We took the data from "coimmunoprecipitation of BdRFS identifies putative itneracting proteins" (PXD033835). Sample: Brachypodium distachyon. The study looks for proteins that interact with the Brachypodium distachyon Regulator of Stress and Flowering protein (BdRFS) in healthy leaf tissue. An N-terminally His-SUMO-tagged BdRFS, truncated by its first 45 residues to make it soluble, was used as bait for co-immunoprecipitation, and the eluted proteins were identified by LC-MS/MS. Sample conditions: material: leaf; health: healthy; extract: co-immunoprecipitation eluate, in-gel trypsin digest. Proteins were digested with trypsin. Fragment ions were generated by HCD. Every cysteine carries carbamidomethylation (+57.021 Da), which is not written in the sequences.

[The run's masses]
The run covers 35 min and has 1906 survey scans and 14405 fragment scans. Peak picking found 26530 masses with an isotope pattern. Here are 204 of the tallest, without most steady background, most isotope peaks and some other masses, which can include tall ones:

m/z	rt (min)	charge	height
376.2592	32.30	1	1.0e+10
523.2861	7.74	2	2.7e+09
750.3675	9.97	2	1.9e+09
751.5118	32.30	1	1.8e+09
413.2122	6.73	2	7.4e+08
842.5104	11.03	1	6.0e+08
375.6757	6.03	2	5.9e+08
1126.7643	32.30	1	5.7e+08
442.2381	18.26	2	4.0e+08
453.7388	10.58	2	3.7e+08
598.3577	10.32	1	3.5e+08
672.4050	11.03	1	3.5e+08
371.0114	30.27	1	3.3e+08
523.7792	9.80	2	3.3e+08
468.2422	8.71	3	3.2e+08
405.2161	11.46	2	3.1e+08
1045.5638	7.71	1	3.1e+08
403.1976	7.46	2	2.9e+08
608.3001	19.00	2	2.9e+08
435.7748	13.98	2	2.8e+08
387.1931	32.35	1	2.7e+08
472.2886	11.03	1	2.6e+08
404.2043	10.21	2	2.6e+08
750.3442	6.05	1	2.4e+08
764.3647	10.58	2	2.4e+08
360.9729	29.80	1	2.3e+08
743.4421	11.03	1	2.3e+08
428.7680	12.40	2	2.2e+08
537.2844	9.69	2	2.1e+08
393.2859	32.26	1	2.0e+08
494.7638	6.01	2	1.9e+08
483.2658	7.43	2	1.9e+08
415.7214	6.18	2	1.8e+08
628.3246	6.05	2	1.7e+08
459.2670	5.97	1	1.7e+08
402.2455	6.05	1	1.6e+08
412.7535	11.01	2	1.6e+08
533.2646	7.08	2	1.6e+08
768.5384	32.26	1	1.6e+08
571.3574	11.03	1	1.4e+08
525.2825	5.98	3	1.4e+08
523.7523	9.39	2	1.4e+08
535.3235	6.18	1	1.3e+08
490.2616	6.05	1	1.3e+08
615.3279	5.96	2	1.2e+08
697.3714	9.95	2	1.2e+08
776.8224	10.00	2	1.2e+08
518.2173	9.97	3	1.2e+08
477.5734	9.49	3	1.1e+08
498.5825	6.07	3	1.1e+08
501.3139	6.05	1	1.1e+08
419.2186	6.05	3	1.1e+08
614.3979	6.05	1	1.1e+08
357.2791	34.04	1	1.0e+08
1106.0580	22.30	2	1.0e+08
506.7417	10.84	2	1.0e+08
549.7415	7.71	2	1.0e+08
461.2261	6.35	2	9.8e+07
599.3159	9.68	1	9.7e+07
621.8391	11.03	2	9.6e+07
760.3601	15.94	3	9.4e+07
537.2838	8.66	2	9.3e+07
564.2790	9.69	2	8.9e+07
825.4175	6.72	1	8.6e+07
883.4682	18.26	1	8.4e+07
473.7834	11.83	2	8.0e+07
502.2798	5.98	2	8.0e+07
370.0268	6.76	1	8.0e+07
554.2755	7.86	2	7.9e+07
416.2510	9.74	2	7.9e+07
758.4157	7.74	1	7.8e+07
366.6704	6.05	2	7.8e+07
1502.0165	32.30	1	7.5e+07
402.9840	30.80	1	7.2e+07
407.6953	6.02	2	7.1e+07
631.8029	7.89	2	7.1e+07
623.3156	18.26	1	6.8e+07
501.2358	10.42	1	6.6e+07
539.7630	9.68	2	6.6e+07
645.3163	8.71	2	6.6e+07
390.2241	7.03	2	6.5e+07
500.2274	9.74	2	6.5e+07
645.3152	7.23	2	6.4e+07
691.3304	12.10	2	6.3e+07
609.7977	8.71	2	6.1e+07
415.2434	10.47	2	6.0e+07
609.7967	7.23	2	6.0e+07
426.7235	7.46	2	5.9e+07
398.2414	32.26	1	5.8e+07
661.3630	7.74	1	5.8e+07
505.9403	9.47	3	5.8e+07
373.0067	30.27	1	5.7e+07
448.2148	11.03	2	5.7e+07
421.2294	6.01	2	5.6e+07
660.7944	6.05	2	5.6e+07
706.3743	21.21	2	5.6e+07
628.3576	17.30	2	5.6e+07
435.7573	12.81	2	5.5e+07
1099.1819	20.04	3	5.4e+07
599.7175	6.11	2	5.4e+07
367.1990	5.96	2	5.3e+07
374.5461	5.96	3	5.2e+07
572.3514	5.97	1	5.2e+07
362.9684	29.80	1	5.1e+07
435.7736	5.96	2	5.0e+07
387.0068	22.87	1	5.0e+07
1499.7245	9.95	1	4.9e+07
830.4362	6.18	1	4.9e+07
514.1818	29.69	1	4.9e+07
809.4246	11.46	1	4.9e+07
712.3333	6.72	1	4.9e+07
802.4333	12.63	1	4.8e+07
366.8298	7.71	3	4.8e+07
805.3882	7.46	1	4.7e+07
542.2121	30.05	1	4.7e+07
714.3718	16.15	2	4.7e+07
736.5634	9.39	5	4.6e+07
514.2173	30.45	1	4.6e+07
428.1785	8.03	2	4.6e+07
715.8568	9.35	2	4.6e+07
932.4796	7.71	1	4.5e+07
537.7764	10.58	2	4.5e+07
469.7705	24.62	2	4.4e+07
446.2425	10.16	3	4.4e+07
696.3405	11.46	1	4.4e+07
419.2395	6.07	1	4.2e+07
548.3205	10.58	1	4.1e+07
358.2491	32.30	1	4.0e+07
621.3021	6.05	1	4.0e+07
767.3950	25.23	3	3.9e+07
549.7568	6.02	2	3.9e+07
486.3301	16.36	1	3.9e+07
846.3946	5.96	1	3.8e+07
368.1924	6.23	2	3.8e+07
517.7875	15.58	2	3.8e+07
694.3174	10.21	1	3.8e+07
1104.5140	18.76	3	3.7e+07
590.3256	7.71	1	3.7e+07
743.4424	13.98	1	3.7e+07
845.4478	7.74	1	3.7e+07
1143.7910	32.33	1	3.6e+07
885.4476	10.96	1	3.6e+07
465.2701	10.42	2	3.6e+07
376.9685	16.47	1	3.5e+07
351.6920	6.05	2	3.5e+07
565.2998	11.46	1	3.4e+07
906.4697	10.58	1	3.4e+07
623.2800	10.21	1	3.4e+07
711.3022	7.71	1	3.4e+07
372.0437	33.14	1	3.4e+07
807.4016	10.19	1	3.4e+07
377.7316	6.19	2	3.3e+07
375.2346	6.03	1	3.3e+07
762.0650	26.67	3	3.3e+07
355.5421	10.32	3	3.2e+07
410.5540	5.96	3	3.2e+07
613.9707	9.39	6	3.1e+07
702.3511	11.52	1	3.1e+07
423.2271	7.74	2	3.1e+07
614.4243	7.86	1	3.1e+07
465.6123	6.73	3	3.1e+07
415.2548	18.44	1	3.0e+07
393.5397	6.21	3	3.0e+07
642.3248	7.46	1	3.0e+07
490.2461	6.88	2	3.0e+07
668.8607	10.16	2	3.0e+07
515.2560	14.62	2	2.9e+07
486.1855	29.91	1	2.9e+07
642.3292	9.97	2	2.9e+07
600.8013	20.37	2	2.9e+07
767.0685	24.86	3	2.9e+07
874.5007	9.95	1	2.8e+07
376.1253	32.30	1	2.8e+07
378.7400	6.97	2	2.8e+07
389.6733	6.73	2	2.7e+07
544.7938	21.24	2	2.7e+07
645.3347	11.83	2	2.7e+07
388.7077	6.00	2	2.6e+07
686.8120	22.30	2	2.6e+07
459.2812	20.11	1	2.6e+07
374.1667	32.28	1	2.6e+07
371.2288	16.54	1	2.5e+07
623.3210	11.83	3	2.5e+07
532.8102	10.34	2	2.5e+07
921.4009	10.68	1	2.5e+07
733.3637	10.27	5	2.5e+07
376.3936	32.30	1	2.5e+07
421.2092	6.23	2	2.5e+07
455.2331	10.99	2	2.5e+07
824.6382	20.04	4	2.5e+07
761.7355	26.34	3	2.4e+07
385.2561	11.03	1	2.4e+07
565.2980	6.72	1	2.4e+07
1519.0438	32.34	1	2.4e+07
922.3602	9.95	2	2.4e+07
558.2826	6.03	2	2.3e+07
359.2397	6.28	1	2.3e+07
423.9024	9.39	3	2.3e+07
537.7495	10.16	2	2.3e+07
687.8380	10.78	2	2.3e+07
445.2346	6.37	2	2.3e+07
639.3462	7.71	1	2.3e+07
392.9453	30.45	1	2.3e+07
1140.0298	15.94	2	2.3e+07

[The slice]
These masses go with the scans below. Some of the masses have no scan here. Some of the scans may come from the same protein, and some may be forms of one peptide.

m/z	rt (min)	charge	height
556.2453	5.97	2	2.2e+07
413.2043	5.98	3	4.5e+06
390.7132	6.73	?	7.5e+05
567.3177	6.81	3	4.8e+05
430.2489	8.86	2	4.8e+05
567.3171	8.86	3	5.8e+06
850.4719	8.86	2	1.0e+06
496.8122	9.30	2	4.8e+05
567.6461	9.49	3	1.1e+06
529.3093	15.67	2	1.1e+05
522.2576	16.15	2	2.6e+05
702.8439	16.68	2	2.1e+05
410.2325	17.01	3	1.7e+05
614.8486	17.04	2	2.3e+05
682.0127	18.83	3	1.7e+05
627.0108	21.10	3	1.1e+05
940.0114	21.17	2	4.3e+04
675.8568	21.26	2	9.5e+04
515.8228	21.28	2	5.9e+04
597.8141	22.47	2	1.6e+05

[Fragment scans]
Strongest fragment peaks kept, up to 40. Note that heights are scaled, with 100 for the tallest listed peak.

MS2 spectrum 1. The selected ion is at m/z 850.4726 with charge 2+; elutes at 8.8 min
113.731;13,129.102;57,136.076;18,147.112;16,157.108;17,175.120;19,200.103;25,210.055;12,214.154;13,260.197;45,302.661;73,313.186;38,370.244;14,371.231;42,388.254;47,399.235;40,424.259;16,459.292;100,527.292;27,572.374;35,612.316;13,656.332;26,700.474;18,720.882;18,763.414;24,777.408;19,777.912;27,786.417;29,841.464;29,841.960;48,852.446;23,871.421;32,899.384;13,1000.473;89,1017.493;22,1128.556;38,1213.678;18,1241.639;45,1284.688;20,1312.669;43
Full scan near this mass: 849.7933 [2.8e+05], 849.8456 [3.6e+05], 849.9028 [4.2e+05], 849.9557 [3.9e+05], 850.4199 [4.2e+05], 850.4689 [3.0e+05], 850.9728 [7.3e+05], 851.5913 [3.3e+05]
Ions assigned: 147.112 y1 +K; 260.197 y2 +L; 388.254 y3 +Q; 459.292 y4 +A; 572.374 y5 +I; 700.474 y6 +K; 399.235 b3 +RLE; 527.292 b4 +Q; 656.332 b5 +E; 871.421 b7 +TN; 1000.473 b8 +E; 1128.556 b9 +K; 1241.639 b10 +I; 1312.669 b11 +A; 720.882 b12²⁺ +Q; 777.408 b13²⁺ +L; 129.102 y1-H2O; 370.244 y3-H2O; 371.231 y3-NH3; 1284.688 y11-NH3; 763.414 y13-H2O²⁺; 612.316 b10-H2O²⁺; 841.464 prec-H2O²⁺; 841.960 prec-NH3²⁺; 200.103 int AQ; 313.186 int IAQ; 777.912 b13²⁺+i
Candidate: RLEQETNEKIAQLK (0.99)

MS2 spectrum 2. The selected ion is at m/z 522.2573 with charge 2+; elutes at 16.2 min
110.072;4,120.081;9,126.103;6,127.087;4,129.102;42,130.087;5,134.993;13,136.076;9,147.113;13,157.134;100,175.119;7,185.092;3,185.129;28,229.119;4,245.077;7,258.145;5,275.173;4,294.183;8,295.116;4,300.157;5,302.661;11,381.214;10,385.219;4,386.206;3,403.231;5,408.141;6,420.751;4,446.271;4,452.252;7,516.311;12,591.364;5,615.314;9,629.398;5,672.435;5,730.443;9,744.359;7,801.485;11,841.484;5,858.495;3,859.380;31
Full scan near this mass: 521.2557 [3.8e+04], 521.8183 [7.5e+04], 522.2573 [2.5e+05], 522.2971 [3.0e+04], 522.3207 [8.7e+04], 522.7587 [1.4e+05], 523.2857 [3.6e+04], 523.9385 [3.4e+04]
Ions assigned: 147.113 y1 +K; 294.183 y2 +F; 381.214 y3 +S; 452.252 y4 +A; 615.314 y5 +Y; 744.359 y6 +E; 859.380 y7 +D; 185.129 b2 +AL; 300.157 b3 +D; 129.102 y1-H2O; 130.087 y1-NH3; 157.134 a2; 229.119 int LD; 245.077 int DE; 408.141 int DEY; 120.081 imm F; 136.076 imm Y
Candidate: ALDEYASFK (0.99)

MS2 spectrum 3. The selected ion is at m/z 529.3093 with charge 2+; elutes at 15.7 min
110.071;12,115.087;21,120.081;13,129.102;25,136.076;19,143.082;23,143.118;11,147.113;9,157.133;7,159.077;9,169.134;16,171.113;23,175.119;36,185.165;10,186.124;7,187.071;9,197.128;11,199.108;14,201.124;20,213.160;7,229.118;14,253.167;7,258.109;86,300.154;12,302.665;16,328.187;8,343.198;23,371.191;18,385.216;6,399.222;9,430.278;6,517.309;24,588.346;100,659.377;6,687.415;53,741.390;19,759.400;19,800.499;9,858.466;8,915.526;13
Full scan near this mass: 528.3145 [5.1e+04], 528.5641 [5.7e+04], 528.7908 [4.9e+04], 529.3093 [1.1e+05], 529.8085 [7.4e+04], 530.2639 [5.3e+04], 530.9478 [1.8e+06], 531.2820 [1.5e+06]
Ions assigned: 175.119 y1 +R; 430.278 y4 +AAI; 517.309 y5 +S; 588.346 y6 +A; 687.415 y7 +V; 800.499 y8 +L; 915.526 y9 +D; 143.082 b2 +AA; 258.109 b3 +D; 371.191 b4 +L; 115.087 a2; 343.198 a4; 143.118 int VA-CO; 159.077 int AS; 171.113 int VA; 185.165 int LV-CO; 187.071 int AD; 201.124 int DL-CO; 213.160 int LV; 229.118 int DL; 300.154 int ADL; 328.187 int DLV; 399.222 int ADLV
Candidate: AADLVASAAIR (0.90)

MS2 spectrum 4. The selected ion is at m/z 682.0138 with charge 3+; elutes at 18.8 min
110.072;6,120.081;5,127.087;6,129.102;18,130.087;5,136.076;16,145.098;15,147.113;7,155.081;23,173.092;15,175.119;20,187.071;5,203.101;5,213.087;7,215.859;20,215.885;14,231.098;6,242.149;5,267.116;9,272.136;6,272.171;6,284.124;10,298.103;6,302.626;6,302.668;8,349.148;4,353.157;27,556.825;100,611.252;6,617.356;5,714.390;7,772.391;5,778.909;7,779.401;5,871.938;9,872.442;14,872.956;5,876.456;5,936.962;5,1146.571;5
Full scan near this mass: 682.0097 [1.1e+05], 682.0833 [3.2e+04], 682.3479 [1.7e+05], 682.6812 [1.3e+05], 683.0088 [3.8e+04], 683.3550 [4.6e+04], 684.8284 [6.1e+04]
Ions assigned: 175.119 y1 +R; 617.356 y5; 556.825 y9²⁺; 714.390 y12²⁺ +TVD; 778.909 y13²⁺ +E; 871.938 y15²⁺ +GE; 173.092 b2 +AT; 155.081 b2-H2O; 284.124 b3-H2O; 145.098 a2; 187.071 int EG; 203.101 int TE-CO; 213.087 int DP; 231.098 int TE; 872.442 y15²⁺+i
Candidate: ATEGEETVDPRLETIVER (0.90)

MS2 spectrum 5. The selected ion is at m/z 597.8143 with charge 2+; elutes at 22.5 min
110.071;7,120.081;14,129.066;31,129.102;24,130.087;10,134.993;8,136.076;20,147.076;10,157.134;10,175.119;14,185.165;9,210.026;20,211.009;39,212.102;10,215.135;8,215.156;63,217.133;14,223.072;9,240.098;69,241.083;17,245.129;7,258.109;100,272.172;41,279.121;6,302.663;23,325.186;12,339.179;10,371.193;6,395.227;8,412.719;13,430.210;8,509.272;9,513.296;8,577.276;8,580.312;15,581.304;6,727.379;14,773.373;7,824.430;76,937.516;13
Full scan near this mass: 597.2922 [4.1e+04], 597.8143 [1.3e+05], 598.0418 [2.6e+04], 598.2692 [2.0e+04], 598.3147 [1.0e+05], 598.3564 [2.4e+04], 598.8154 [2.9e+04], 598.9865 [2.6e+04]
Ions assigned: 395.227 y3 +FTK; 509.272 y4 +N; 580.312 y5 +A; 727.379 y6 +F; 824.430 y7 +P; 412.719 y7²⁺; 937.516 y8 +I; 258.109 b2 +EQ; 371.193 b3 +I; 129.102 y1-H2O; 130.087 y1-NH3; 240.098 b2-H2O; 241.083 b2-NH3; 217.133 int PF-CO; 245.129 int PF; 430.210 int PFAN; 577.276 int PFANF; 120.081 imm F
Candidate: EQIPFANFTK (0.99)

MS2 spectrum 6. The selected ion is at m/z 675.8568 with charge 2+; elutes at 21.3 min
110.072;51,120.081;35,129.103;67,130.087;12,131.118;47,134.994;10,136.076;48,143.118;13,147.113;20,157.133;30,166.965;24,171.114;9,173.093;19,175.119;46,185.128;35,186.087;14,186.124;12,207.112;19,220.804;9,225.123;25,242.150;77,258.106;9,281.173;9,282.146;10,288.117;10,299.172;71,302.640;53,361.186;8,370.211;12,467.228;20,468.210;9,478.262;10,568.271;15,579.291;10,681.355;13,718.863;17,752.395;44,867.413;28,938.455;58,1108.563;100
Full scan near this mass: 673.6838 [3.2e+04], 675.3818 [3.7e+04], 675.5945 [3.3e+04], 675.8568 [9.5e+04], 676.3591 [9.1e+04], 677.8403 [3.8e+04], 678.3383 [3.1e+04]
Ions assigned: 175.119 y1 +R; 467.228 y3 +YE; 568.271 y4 +T; 681.355 y5 +L; 752.395 y6 +A; 867.413 y7 +D; 938.455 y8 +A; 1108.563 y10 +GL; 242.150 b2 +IQ; 299.172 b3 +G; 225.123 b2-NH3; 282.146 b3-NH3; 143.118 int GL-CO; 157.133 int LA-CO; 171.114 int GL; 185.128 int LA; 186.087 int QG; 258.106 int ADA; 370.211 int QGLA; 136.076 imm Y
Candidate: IQGLADALTYER isolated at M+1 (0.99)

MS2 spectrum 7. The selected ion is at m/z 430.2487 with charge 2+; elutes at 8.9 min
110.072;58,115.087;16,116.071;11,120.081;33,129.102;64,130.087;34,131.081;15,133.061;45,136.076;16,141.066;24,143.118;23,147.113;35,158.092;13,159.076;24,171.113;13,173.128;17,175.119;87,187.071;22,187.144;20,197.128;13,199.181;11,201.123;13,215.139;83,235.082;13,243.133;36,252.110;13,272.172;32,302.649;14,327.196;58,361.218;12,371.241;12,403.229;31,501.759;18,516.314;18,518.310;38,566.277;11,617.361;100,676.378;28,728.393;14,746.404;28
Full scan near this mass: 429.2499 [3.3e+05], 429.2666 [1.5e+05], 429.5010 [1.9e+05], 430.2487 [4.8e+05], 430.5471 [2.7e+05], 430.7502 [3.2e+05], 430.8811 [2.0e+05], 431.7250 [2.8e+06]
Ions assigned: 175.119 y1 +R; 403.229 y3 +VE; 516.314 y4 +I; 617.361 y5 +T; 746.404 y6 +E; 243.133 b2 +LE; 158.092 y1-NH3; 728.393 y6-H2O; 215.139 a2
Candidate: LETIVER (0.99)

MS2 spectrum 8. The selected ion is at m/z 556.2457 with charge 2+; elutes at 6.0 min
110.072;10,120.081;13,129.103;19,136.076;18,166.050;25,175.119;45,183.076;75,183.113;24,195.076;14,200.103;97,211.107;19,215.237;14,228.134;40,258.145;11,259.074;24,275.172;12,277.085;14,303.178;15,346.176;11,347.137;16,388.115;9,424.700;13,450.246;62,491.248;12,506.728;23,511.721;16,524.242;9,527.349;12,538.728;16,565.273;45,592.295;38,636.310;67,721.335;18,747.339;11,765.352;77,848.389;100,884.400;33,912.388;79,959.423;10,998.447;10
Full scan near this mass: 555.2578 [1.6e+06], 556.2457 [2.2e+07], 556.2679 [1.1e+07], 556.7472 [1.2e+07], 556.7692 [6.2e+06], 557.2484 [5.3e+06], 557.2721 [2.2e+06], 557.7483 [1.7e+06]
Ions assigned: 175.119 y1 +R; 303.178 y2 +Q; 450.246 y3 +F; 565.273 y4 +D; 636.310 y5 +A; 765.352 y6 +E; 912.388 y7 +M(ox); 200.103 b2 +AQ; 347.137 b3 +M(ox); 747.339 y6-H2O; 848.389 y7-CH4SO; 511.721 y8-H2O²⁺; 183.076 b2-NH3; 524.242 prec-CH4SO²⁺; 259.074 int M(ox)E-H2O; 277.085 int M(ox)E; 120.081 imm F
Candidate: AQM(ox)EADFQR (0.99)

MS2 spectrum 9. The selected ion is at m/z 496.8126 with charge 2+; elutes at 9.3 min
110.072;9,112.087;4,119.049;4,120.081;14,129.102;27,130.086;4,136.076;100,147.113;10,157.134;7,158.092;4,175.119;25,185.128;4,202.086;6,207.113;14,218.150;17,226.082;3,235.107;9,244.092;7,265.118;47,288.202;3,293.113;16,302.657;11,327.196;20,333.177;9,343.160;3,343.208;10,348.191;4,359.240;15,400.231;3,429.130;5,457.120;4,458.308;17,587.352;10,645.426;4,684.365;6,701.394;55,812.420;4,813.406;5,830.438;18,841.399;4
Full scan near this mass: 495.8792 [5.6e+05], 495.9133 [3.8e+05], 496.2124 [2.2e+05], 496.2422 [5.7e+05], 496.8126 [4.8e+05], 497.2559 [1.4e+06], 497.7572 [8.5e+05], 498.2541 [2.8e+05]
Ions assigned: 147.113 y1 +K; 645.426 y6; 235.107 b2 +SF; 348.191 b3 +L; 129.102 y1-H2O; 130.086 y1-NH3; 207.113 a2; 120.081 imm F
Candidate: SFLIVGTKK (0.85)
Likely also present: YENEVALR/2 at m/z 497.25, with 175.119 y1; 288.202 y2; 293.113 b2; 359.240 y3; 458.308 y4; 587.352 y5; 701.394 y6; 830.438 y7

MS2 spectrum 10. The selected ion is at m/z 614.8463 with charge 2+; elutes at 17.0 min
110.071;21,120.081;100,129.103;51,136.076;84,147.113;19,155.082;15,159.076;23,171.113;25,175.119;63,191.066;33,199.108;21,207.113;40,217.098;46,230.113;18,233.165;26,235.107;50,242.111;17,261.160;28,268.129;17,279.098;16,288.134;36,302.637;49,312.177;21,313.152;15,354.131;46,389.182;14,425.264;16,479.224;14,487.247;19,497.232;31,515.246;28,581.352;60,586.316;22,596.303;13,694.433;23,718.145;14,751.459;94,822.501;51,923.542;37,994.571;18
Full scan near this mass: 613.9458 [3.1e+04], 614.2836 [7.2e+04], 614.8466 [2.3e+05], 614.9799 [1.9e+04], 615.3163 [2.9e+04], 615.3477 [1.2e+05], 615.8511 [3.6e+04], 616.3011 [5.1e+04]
Ions assigned: 175.119 y1 +R; 312.177 y2 +H; 425.264 y3 +I; 581.352 y5 +GV; 694.433 y6 +L; 751.459 y7 +G; 822.501 y8 +A; 923.542 y9 +T; 994.571 y10 +A; 235.107 b2 +FS; 217.098 b2-H2O; 288.134 b3-H2O; 389.182 b4-H2O; 207.113 a2; 159.076 int SA; 171.113 int GL; 230.113 int TAG; 110.071 imm H; 120.081 imm F
Candidate: FSATAGLGVIHR (0.99)

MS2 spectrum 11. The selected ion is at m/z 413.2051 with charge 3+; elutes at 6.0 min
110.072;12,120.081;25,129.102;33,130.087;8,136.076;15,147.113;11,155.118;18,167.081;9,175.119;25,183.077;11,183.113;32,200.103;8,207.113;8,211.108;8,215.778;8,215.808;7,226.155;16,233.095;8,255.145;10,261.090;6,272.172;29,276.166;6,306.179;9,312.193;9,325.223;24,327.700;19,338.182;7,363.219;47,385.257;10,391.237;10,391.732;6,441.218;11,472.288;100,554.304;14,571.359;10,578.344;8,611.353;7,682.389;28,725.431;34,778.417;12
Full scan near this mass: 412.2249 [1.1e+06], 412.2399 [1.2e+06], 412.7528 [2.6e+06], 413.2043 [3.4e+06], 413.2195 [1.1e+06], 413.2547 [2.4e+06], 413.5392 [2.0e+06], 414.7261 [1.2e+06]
Ions assigned: 147.113 y1 +K; 578.344 y4 +FQR; 778.417 y6 +AE; 200.103 b2 +AQ; 129.102 y1-H2O; 130.087 y1-NH3; 183.077 b2-NH3; 120.081 imm F
Candidate: AQMEAEFQRK (0.90)

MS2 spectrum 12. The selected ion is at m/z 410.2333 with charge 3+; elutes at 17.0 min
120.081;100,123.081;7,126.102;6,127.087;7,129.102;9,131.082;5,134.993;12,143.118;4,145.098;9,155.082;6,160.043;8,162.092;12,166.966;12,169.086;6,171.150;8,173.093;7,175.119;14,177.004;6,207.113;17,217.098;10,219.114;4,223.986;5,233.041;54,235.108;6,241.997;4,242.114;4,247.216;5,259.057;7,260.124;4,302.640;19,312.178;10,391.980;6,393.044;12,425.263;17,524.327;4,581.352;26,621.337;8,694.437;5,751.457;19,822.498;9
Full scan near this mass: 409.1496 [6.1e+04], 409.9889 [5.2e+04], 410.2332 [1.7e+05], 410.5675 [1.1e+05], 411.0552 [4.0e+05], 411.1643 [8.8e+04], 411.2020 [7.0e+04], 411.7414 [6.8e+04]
Same neutral mass as scan 10, in a different charge state and at about the same time. The peaks in common include that scan's b2, y1, y2, y3, y5, y6, y7 and y8.
Ions assigned: 175.119 y1 +R; 312.178 y2 +H; 425.263 y3 +I; 524.327 y4 +V; 581.352 y5 +G; 694.437 y6 +L; 751.457 y7 +G; 822.498 y8 +A; 235.108 b2 +FS; 217.098 b2-H2O; 207.113 a2; 145.098 int AT-CO; 155.082 int AT-H2O; 173.093 int AT; 242.114 int SAT-H2O; 260.124 int SAT; 120.081 imm F
Candidate: FSATAGLGVIHR (0.99)

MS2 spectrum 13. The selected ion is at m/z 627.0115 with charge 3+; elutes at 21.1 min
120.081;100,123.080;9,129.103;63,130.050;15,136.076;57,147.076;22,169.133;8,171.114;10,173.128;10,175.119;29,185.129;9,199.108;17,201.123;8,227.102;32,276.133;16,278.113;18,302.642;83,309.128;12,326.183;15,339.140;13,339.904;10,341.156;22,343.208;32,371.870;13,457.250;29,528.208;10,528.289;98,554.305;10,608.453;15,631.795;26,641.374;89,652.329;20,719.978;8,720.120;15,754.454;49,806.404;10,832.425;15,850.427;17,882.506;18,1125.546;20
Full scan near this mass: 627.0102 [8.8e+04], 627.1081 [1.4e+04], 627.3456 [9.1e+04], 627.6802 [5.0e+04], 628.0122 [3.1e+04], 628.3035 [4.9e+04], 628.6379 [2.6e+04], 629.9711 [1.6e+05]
Ions assigned: 175.119 y1 +R; 343.208 y3 +PA; 457.250 y4 +N; 528.289 y5 +A; 641.374 y6 +L; 754.454 y7 +I; 882.506 y8 +Q; 652.329 b6; 850.427 b8 +PT; 1125.546 b10 +FQ; 326.183 y3-NH3; 832.425 b8-H2O; 171.114 int PT-CO; 185.129 int LA; 199.108 int PT; 227.102 int PE; 276.133 int FQ; 120.081 imm F
Candidate: KAPEPEPTFQILANPAR (0.99)

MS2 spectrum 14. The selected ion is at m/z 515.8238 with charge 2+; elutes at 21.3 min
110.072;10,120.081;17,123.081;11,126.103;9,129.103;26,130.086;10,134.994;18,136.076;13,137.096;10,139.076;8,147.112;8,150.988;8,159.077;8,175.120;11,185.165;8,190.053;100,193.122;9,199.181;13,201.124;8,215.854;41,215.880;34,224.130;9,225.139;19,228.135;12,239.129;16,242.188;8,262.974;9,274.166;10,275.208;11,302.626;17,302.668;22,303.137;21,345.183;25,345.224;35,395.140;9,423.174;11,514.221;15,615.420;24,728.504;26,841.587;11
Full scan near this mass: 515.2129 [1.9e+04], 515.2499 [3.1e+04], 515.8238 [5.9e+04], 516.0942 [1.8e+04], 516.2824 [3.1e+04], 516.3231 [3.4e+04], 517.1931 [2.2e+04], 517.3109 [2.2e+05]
Ions assigned: 147.112 y1 +K; 275.208 y2 +K; 615.420 y6; 728.504 y7 +I; 841.587 y8 +I; 190.053 b1 +(ac)-M(ox); 303.137 b2 +I; 129.103 y1-H2O; 130.086 y1-NH3; 228.135 int IGG
Candidate: (ac)-M(ox)IIGGIIKK (0.80)

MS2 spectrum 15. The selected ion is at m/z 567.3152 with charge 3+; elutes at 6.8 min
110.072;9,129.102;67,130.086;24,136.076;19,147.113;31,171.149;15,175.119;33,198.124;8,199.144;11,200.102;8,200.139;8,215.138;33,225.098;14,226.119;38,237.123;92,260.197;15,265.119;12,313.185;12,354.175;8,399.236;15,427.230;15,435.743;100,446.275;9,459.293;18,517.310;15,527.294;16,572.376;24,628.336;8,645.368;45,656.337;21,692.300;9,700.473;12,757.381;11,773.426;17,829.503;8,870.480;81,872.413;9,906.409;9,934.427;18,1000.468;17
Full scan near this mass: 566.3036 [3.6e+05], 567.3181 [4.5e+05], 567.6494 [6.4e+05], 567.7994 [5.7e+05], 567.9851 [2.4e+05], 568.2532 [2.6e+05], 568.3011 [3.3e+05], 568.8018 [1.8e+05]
The same neutral mass as scan 1, in a different charge state, but 2 min earlier. Shared peaks include that scan's b4, b5, b8, y1, y2, y4, y5 and y6.
Ions assigned: 147.113 y1 +K; 260.197 y2 +L; 459.293 y4 +AQ; 572.376 y5 +I; 700.473 y6 +K; 399.236 b3 +RLE; 527.294 b4 +Q; 656.337 b5 +E; 757.381 b6 +T; 1000.468 b8 +NE; 129.102 y1-H2O; 130.086 y1-NH3; 313.185 int IAQ
Candidate: RLEQETNEKIAQLK (0.99)

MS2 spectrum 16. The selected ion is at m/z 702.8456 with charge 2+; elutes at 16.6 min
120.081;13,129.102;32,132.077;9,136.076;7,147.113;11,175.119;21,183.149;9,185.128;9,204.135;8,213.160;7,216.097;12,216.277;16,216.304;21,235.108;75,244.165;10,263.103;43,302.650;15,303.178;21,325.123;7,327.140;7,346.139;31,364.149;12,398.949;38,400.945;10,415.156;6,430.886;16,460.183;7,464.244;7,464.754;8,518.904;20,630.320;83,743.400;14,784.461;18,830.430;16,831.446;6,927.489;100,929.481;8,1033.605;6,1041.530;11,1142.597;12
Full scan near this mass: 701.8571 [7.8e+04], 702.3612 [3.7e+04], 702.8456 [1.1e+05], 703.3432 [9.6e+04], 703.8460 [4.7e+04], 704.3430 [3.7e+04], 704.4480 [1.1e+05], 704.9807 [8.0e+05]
Ions assigned: 175.119 y1 +R; 303.178 y2 +Q; 630.320 y5 +PTE; 743.400 y6 +L; 830.430 y7 +S; 927.489 y8 +P; 464.244 y8²⁺; 1041.530 y9 +N; 263.103 b2 +DF; 364.149 b3 +T; 346.139 b3-H2O; 460.183 b4-H2O; 235.108 a2; 216.097 int TN; 120.081 imm F
Candidate: DFTNPSLPTEQR (0.99)

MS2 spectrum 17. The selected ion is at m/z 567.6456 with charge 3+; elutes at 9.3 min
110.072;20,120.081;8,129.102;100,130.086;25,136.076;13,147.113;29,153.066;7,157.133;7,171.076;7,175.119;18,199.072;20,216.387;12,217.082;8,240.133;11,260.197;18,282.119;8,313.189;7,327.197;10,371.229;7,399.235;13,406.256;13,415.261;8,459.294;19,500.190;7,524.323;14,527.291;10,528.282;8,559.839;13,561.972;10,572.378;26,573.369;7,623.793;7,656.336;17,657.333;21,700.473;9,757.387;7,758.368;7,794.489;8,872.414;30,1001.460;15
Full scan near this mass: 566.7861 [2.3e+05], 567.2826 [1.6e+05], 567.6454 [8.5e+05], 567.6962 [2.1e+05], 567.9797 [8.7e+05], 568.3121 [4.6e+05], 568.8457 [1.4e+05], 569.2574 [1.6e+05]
Relative to scan 1, this peptide measures about 0.98 Da heavier. The peaks in common include scan 1's b3, b4, b5, y1, y2, y4, y5 and y6. Moved by the same mass: that scan's b7 to 872.414, b8 to 1001.460.
Ions assigned: 147.113 y1 +K; 260.197 y2 +L; 459.294 y4 +AQ; 572.378 y5 +I; 700.473 y6 +K; 415.261 y7²⁺ +E; 399.235 b3 +RLE; 527.291 b4 +Q; 656.336 b5 +E; 757.387 b6 +T; 872.414 b7 +N(deam); 1001.460 b8 +E; 657.333 b11²⁺ +KIA; 129.102 y1-H2O; 130.086 y1-NH3; 371.229 y3-NH3; 406.256 y7-H2O²⁺; 561.972 prec-NH3³⁺; 199.072 int TN(deam)-H2O; 217.082 int TN(deam); 313.189 int IAQ
Candidate: RLEQETN(deam)EKIAQLK (0.95)

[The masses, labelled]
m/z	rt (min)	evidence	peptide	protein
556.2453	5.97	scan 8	AQM(ox)EADFQR	a variant or close relative of V-type proton ATPase subunit G (I1HGW3)
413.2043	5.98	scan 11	AQMEAEFQRK	V-type proton ATPase subunit G (I1HGW3)
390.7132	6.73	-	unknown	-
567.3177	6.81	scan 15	RLEQETNEKIAQLK	V-type proton ATPase subunit G (I1HGW3)
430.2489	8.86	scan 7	LETIVER	26S proteasome non-ATPase regulatory subunit 1 homolog (I1J1K3)
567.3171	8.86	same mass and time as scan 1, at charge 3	RLEQETNEKIAQLK	V-type proton ATPase subunit G (I1HGW3)
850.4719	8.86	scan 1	RLEQETNEKIAQLK	V-type proton ATPase subunit G (I1HGW3)
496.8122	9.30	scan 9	SFLIVGTKK	rps2
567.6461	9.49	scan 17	RLEQETN(deam)EKIAQLK	V-type proton ATPase subunit G (I1HGW3)
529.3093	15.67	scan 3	AADLVASAAIR	rps2
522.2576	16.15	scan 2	ALDEYASFK	26S proteasome non-ATPase regulatory subunit 1 homolog (I1J1K3)
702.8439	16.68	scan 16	DFTNPSLPTEQR	RRM domain-containing protein (I1HTR7)
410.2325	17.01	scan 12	FSATAGLGVIHR	26S proteasome non-ATPase regulatory subunit 1 homolog (I1J1K3)
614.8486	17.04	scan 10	FSATAGLGVIHR	26S proteasome non-ATPase regulatory subunit 1 homolog (I1J1K3)
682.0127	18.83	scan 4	ATEGEETVDPRLETIVER	26S proteasome non-ATPase regulatory subunit 1 homolog (I1J1K3)
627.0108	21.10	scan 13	KAPEPEPTFQILANPAR	26S proteasome non-ATPase regulatory subunit 1 homolog (I1J1K3)
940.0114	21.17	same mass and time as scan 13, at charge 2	KAPEPEPTFQILANPAR	26S proteasome non-ATPase regulatory subunit 1 homolog (I1J1K3)
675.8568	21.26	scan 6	IQGLADALTYER isolated at M+1	Helicase ATP-binding domain-containing protein (I1ICZ5)
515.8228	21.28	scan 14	(ac)-M(ox)IIGGIIKK (uncertain)	Lipoxygenase (I1GPB0), if the peptide is right
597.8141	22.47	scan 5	EQIPFANFTK	Eukaryotic translation initiation factor 3 subunit D (I1HGC4)

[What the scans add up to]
- Scans 1, 8, 11, 15 and 17: 3 peptides of V-type proton ATPase subunit G (LOC100843047, I1HGW3) or of its close relatives.
- Scans 2, 4, 7, 10, 12 and 13: 5 peptides of 26S proteasome non-ATPase regulatory subunit 1 homolog (LOC100828654, I1J1K3). These scans cover residues 109-117, 123-140, 418-429 and 917-933 of its 1020 residues.
- Scans 3 and 9: 2 peptides of Small ribosomal subunit protein uS2c (rps2, B3TN44). These scans cover residues 70-78 and 80-90 of its 236 residues.